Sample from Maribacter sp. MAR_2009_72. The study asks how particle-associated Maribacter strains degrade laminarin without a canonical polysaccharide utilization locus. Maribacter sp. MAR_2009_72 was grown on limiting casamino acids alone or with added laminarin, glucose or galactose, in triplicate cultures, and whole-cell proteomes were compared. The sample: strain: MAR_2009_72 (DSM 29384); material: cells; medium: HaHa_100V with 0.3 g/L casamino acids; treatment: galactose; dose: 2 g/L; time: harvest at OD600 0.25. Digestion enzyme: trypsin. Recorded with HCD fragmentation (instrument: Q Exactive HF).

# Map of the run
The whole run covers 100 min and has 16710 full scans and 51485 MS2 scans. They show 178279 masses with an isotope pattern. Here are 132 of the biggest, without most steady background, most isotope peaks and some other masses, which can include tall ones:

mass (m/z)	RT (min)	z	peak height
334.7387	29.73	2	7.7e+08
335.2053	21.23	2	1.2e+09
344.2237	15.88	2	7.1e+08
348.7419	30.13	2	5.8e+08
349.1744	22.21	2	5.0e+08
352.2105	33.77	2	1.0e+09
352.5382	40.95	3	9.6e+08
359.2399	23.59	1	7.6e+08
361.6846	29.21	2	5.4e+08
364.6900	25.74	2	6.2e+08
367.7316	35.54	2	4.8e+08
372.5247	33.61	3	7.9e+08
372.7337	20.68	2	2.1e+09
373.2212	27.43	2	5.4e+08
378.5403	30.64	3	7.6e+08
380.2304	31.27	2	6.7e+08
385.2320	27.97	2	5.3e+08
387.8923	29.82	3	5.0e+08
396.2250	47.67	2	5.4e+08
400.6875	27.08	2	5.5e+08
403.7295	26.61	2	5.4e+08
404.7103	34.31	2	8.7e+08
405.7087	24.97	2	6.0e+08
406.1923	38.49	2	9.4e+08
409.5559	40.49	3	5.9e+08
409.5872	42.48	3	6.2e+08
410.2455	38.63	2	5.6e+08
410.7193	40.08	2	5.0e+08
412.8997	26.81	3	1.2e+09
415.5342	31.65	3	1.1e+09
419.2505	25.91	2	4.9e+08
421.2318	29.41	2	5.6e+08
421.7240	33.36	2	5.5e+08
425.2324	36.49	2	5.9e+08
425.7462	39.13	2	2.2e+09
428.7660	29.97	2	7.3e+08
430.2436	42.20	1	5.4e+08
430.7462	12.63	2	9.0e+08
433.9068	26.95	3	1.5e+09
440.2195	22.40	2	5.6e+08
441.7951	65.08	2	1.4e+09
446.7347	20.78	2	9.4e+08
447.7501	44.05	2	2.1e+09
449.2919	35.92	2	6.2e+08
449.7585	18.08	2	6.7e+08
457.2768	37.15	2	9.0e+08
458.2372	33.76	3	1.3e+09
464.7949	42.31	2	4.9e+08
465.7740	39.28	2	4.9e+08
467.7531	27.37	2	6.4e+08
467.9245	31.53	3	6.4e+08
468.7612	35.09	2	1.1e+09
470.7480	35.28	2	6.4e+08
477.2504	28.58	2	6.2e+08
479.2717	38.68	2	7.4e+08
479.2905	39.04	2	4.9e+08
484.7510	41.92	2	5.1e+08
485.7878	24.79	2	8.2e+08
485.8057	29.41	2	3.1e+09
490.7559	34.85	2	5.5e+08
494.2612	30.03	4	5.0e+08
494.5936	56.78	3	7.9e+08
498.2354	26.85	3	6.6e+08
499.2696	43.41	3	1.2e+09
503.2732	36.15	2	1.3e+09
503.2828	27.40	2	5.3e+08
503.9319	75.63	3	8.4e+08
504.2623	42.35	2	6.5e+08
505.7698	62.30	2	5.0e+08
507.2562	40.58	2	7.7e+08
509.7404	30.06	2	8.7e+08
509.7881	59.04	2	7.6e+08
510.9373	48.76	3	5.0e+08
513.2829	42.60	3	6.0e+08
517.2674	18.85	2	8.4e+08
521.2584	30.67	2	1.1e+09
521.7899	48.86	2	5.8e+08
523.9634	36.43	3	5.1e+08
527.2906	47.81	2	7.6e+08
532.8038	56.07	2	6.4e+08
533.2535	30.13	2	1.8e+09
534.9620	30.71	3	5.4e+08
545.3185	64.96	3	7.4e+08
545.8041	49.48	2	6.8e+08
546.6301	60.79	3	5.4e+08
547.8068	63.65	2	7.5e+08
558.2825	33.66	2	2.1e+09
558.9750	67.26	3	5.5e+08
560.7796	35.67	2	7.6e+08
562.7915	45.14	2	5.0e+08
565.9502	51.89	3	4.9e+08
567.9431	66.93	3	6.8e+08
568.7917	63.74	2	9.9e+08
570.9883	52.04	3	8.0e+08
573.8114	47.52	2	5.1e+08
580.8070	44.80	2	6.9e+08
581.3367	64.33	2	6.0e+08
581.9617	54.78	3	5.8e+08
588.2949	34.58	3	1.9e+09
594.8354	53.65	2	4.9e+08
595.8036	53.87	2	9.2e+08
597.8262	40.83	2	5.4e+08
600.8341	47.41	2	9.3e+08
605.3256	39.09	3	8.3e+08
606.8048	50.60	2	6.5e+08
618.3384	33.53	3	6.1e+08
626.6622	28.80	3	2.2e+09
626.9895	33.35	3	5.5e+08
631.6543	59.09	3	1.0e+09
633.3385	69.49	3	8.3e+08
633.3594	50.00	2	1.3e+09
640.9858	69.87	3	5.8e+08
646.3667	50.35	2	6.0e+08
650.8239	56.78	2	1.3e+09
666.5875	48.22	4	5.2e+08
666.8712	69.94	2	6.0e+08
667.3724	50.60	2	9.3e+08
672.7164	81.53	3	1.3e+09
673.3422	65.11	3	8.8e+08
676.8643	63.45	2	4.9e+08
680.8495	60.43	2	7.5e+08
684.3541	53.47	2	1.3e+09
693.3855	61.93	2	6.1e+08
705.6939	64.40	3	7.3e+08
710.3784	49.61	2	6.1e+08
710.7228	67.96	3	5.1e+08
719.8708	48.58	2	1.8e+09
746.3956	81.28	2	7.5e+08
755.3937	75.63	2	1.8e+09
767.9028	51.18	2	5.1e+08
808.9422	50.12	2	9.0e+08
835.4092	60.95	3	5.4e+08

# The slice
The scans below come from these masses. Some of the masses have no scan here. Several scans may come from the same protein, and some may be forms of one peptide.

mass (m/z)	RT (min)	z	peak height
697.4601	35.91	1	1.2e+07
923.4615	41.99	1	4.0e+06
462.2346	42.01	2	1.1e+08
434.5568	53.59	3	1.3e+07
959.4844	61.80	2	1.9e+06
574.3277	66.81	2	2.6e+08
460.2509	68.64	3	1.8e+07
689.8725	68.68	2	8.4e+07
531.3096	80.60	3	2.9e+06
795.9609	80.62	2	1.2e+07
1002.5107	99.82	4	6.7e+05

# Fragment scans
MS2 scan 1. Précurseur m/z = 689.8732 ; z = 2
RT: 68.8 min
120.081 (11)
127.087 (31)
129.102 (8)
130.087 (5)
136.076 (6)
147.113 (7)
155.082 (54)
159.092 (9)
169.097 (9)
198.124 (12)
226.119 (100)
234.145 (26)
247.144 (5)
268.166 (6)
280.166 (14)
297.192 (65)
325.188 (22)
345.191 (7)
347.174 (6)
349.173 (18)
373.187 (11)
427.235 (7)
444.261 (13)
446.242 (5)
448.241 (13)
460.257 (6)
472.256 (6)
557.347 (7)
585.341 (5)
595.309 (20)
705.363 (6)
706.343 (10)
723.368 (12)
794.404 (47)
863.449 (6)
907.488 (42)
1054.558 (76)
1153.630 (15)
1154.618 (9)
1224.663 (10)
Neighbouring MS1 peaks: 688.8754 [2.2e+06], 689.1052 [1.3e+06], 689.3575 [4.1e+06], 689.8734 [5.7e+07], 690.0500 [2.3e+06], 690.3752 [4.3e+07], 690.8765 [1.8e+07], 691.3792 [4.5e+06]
Plausible peptides:
1) GPAVFLAQFVDSK 0.99
Matched peaks: imm F 120.08, a_2 127.09, y_1-H2O 129.10, y_1-NH3 130.09, y_1 147.11, b_2 155.08, PA internal 169.10, a_3 198.12, b_3 226.12, y_2 234.15, VF internal 247.14, PAV internal 268.17, a_4 297.19, b_4 325.19, AQF internal 347.17, y_3 349.17, a_5 444.26, AQFV internal 446.24, y_4 448.24, FLAQ internal 460.26, b_5 472.26, a_6 557.35, b_6 585.34, y_5 595.31, y_6-H2O 705.36, y_6-NH3 706.34, y_6 723.37, y_7 794.40, y_8 907.49, y_9 1054.56, y_10 1153.63, y_11 1224.66

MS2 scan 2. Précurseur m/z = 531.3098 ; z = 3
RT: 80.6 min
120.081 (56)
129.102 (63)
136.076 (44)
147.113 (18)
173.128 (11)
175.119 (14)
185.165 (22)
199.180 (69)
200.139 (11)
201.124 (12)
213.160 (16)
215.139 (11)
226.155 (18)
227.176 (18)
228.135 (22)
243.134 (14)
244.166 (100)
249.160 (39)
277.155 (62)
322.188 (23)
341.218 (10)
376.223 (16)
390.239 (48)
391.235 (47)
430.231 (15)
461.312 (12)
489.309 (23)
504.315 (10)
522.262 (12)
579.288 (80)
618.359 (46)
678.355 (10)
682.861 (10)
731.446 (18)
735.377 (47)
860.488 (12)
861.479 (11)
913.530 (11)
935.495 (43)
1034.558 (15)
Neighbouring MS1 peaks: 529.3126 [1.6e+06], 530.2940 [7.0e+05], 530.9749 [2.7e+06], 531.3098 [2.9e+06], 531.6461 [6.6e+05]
Plausible peptides:
1) IYLVLEELNLFPK via the M+1 peak 0.99
Matched peaks: imm F 120.08, y_1-H2O 129.10, imm Y 136.08, y_1 147.11, LV-CO internal 185.17, LN-CO internal 200.14, LV internal 213.16, LE-CO internal 215.14, y_2-H2O 226.16, LN internal 228.14, LE internal 243.13, y_2 244.17, a_2 249.16, b_2 277.16, LNL internal 341.22, YLV internal 376.22, b_3 390.24, y_3 391.24, a_4 461.31, b_4 489.31, y_4 504.32, y_5 618.36, b_6 731.45, b_7 860.49

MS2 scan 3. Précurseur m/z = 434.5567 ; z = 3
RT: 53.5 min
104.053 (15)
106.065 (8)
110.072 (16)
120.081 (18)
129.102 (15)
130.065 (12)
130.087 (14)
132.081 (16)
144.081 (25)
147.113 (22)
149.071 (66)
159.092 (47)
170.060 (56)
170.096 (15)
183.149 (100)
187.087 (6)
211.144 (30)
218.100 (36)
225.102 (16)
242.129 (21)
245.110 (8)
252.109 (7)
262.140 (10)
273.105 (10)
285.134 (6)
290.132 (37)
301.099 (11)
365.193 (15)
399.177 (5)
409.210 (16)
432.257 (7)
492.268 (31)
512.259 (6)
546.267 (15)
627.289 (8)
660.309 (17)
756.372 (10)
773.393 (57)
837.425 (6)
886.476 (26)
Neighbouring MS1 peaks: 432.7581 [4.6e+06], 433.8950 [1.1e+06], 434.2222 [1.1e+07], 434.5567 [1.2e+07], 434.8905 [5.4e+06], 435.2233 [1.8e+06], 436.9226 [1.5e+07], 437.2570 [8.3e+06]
Plausible peptides:
1) WMPILNHFDK via the M+1 peak 0.99
Matched peaks: imm M 104.05, imm H 110.07, imm F 120.08, y_1-H2O 129.10, y_1-NH3 130.09, y_1 147.11, imm W 159.09, PI-CO internal 183.15, PI internal 211.14, y_2-NH3 245.11, NH internal 252.11, y_2 262.14, HF internal 285.13, a_2 290.13, LNH internal 365.19, NHF internal 399.18, y_3 409.21, y_8^2+ 492.27, LNHF internal 512.26, y_4 546.27, y_5 660.31, y_6-NH3 756.37, y_6 773.39, y_7 886.48

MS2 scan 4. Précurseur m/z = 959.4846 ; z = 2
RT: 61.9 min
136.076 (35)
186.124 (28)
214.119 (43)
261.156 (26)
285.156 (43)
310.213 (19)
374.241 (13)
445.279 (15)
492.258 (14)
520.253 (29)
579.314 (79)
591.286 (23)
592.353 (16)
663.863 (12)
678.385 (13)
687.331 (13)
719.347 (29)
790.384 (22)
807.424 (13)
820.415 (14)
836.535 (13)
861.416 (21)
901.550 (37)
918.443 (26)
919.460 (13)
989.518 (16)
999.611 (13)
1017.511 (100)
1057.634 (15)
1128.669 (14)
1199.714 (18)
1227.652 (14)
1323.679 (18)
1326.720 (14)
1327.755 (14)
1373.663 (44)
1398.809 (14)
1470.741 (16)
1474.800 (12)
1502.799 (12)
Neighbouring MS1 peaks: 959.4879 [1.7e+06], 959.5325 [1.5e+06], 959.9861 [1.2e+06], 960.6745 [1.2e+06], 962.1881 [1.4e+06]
Plausible peptides:
1) NVAYFTNTTVEVPFSTK 0.90
Matched peaks: imm Y 136.08, a_2 186.12, b_2 214.12, b_3 285.16, y_5 579.31, y_6 678.39, y_7 807.42, y_12 1323.68, y_13 1470.74

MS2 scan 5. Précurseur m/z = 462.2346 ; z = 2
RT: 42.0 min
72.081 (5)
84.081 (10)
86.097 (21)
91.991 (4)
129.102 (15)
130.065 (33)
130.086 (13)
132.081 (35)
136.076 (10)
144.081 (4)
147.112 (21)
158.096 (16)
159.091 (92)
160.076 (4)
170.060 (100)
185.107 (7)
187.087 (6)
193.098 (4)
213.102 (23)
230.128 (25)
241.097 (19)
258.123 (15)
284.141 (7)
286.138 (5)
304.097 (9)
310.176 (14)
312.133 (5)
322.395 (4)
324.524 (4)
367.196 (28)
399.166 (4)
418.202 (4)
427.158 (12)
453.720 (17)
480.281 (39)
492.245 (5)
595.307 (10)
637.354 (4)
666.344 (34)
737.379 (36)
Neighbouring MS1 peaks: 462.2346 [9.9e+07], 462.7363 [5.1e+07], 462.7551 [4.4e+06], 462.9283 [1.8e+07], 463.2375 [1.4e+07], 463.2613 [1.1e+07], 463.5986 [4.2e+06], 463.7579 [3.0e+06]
Plausible peptides:
1) WAADLGYK 0.99
Matched peaks: imm K-NH3 84.08, imm L/I 86.10, y_1-H2O 129.10, y_1-NH3 130.09, imm Y 136.08, y_1 147.11, imm W 159.09, a_2 230.13, b_2 258.12, DLG internal 286.14, y_2 310.18, y_3 367.20, prec-NH3^2+ 453.72, y_4 480.28, y_5 595.31, y_6 666.34, y_7 737.38

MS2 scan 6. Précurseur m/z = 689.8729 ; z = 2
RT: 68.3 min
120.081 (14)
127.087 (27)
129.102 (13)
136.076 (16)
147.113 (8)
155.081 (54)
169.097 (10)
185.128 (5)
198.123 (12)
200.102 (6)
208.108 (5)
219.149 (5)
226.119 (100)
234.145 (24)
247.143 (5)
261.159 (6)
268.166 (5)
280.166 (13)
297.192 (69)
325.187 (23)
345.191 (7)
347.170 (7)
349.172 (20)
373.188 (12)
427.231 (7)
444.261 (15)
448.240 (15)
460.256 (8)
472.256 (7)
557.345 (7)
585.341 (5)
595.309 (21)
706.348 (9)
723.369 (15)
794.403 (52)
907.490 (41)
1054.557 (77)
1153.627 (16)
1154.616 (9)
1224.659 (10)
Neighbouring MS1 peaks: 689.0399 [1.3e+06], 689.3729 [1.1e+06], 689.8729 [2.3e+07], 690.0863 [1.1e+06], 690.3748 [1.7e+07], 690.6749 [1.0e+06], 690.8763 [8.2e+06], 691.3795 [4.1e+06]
Same precursor as scan 1. Shared peaks include that scan's y_4, y_5, y_6, y_7, y_8, y_9, y_10 and y_11.
Plausible peptides:
1) GPAVFLAQFVDSK 0.99
Matched peaks: imm F 120.08, a_2 127.09, y_1-H2O 129.10, y_1 147.11, b_2 155.08, PA internal 169.10, LA internal 185.13, a_3 198.12, AQ internal 200.10, b_3-H2O 208.11, VF-CO internal 219.15, b_3 226.12, y_2 234.15, VF internal 247.14, FL internal 261.16, PAV internal 268.17, a_4 297.19, b_4 325.19, AQF internal 347.17, y_3 349.17, a_5 444.26, y_4 448.24, FLAQ internal 460.26, b_5 472.26, a_6 557.35, b_6 585.34, y_5 595.31, y_6 723.37, y_7 794.40, y_8 907.49, y_9 1054.56, y_10 1153.63, y_11 1224.66

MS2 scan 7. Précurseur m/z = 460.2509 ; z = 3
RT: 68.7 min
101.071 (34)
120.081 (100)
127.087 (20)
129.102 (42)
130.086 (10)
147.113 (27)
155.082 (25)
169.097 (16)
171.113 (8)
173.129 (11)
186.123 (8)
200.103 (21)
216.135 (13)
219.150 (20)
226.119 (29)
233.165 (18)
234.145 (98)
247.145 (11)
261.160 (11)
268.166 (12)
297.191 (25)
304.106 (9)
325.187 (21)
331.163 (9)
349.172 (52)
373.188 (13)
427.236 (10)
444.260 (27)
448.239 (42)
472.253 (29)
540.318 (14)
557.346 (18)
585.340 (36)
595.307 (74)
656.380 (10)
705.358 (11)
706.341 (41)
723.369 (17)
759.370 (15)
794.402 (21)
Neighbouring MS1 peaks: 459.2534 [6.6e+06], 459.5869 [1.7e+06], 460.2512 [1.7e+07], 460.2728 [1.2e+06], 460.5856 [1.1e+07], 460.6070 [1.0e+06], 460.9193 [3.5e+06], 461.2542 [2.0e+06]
The same neutral mass as scan 6, in a different charge state and at about the same time. Recurring here: that scan's b_6, y_1, y_2, y_3, y_4, y_5, y_6 and y_7.
Plausible peptides:
1) GPAVFLAQFVDSK 0.99
Matched peaks: imm Q 101.07, imm F 120.08, a_2 127.09, y_1-H2O 129.10, y_1-NH3 130.09, y_1 147.11, b_2 155.08, PA internal 169.10, AV internal 171.11, AQ internal 200.10, y_2-H2O 216.14, VF-CO internal 219.15, b_3 226.12, FL-CO internal 233.17, y_2 234.15, VF internal 247.15, FL internal 261.16, PAV internal 268.17, a_4 297.19, b_4 325.19, y_3-H2O 331.16, y_3 349.17, a_5 444.26, y_4 448.24, b_5 472.25, a_6 557.35, b_6 585.34, y_5 595.31, b_7 656.38, y_6-H2O 705.36, y_6-NH3 706.34, y_6 723.37, y_7 794.40

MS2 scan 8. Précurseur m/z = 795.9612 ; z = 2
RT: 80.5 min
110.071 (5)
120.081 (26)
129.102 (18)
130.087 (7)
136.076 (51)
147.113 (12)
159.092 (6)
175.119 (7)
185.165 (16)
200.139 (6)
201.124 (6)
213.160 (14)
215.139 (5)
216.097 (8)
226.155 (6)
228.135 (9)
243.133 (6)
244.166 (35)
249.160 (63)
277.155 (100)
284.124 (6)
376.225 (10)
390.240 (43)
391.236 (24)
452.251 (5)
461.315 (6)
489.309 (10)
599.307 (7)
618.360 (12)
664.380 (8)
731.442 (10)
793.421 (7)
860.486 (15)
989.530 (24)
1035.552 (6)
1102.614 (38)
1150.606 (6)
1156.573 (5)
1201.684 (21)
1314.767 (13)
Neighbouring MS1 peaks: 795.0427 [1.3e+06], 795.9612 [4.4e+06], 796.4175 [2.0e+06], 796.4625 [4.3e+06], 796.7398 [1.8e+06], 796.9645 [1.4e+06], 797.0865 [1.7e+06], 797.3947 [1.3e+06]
Plausible peptides:
1) IYLVLEELNLFPK 0.99
Matched peaks: imm F 120.08, y_1-H2O 129.10, y_1-NH3 130.09, imm Y 136.08, y_1 147.11, LV-CO internal 185.17, LN-CO internal 200.14, LV internal 213.16, LE-CO internal 215.14, y_2-H2O 226.16, LN internal 228.14, LE internal 243.13, y_2 244.17, a_2 249.16, b_2 277.16, YLV internal 376.23, b_3 390.24, y_3 391.24, a_4 461.32, b_4 489.31, y_5 618.36, y_8 989.53, y_9 1102.61, y_10 1201.68, y_11 1314.77

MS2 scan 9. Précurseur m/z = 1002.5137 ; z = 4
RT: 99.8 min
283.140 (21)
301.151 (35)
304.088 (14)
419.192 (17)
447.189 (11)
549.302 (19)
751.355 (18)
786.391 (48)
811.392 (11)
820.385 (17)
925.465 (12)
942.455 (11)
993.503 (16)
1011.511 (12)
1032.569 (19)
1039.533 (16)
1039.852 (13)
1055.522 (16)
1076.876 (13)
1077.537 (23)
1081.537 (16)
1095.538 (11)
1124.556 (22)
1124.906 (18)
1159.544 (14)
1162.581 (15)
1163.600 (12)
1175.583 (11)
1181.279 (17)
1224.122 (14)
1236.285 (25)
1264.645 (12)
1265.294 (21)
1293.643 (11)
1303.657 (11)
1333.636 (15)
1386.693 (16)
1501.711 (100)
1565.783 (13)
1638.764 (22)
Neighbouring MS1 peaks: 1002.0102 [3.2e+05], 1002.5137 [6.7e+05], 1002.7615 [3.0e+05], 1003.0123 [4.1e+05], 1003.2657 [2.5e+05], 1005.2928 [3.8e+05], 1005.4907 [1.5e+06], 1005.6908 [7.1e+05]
Plausible peptides:
1) INSYGLEITELSTHLQGQLVAVHPAYDLMFDSFAPK via the M+2 peak 0.75
2) IN[Deamidated]SYGLEITELSTHLQGQLVAVHPAYDLMFDSFAPK via the M+1 peak 0.10
Deamidation and a 13C precursor both add about 1 Da.
Matched peaks for the leading candidate: PAYD internal 447.19, y_5 549.30, y_13^2+ 751.36, y_7 811.39, y_9 1055.52, y_29^3+ 1076.88, y_22^2+ 1224.12, b_12-NH3 1303.66, y_25^2+ 1386.69, y_13 1501.71, y_14 1638.76

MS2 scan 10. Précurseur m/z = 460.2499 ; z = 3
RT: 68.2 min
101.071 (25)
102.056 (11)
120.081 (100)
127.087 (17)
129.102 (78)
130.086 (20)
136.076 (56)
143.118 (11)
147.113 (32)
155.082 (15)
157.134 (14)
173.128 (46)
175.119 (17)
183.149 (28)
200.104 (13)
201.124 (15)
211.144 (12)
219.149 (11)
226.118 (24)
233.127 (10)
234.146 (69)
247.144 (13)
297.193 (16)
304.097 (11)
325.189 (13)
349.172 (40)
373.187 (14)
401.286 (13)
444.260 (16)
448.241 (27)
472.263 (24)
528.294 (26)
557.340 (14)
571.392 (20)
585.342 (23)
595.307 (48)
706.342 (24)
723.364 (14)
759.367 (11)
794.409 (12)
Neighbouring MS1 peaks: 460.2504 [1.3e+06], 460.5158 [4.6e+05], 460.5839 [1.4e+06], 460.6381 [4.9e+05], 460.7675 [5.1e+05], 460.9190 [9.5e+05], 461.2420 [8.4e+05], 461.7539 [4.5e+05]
Same precursor as scan 7. The peaks in common include scan 7's b_6, y_1, y_2, y_3, y_4, y_5, y_6 and y_7.
Plausible peptides:
1) GPAVFLAQFVDSK 0.99
Matched peaks: imm Q 101.07, imm F 120.08, a_2 127.09, y_1-H2O 129.10, y_1-NH3 130.09, y_1 147.11, b_2 155.08, AQ internal 200.10, VF-CO internal 219.15, b_3 226.12, y_2 234.15, VF internal 247.14, a_4 297.19, b_4 325.19, y_3 349.17, a_5 444.26, y_4 448.24, b_5 472.26, b_6 585.34, y_5 595.31, y_6-NH3 706.34, y_6 723.36, y_7 794.41

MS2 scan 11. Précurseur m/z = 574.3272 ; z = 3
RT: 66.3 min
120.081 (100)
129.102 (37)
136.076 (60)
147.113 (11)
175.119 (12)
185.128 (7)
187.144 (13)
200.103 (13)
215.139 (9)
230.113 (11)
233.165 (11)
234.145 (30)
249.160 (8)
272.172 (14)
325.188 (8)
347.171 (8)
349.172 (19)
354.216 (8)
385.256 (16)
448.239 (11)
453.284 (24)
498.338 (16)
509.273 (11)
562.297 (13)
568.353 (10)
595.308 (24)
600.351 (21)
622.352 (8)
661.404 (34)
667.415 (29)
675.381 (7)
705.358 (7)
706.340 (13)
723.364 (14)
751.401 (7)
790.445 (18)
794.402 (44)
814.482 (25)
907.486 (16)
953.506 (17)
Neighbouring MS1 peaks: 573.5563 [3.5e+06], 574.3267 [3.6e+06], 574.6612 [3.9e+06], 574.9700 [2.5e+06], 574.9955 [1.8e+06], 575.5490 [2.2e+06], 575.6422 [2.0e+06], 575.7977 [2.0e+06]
Against scan 1, this peptide measures about 342.23 Da heavier. Recurring here: that scan's y_1, y_2, y_3, y_4, y_5, y_6, y_7 and y_8. Shifted by that mass: that scan's b_3 to 568.35 (b_6 here), b_4 to 667.42 (b_7 here), b_5 to 814.48 (b_8 here).
Plausible peptides:
1) TIKGPAVFLAQFVDSK 0.99
Matched peaks: imm F 120.08, y_1-H2O 129.10, y_1 147.11, LA internal 185.13, a_2 187.14, AQ internal 200.10, b_2 215.14, y_2 234.15, b_5^2+ 249.16, GPAV internal 325.19, AQF internal 347.17, y_3 349.17, KGPA internal 354.22, y_4 448.24, b_6 568.35, y_5 595.31, b_7 667.42, y_6-H2O 705.36, y_6-NH3 706.34, y_6 723.36, y_7 794.40, b_8 814.48, y_8 907.49

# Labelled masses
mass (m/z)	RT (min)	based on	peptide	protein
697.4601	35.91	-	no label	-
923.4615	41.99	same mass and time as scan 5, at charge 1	WAADLGYK	a variant or close relative of Sugar phosphate isomerase/epimerase (A0ABY0UW12)
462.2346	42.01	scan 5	WAADLGYK	a variant or close relative of Sugar phosphate isomerase/epimerase (A0ABY0UW12)
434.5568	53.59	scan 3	WMPILNHFDK via the M+1 peak	a variant or close relative of Sugar phosphate isomerase/epimerase (A0ABY0UW12)
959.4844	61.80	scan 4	NVAYFTNTTVEVPFSTK	-
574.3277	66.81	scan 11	TIKGPAVFLAQFVDSK	Sugar phosphate isomerase/epimerase (A0ABY0UW12)
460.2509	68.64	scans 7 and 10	GPAVFLAQFVDSK	Sugar phosphate isomerase/epimerase (A0ABY0UW12)
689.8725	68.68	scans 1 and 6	GPAVFLAQFVDSK	Sugar phosphate isomerase/epimerase (A0ABY0UW12)
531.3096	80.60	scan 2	IYLVLEELNLFPK via the M+1 peak	-
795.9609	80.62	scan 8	IYLVLEELNLFPK	-
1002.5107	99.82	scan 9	INSYGLEITELSTHLQGQLVAVHPAYDLMFDSFAPK via the M+2 peak (uncertain)	a variant or close relative of Sugar phosphate isomerase/epimerase (A0ABY0UW12)

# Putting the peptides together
- Scans 1, 3, 5, 6, 7, 9, 10 and 11: 5 peptides of Sugar phosphate isomerase/epimerase (SAMN05192545_3201, A0ABY0UW12, Maribacter dokdonensis) or of its close relatives.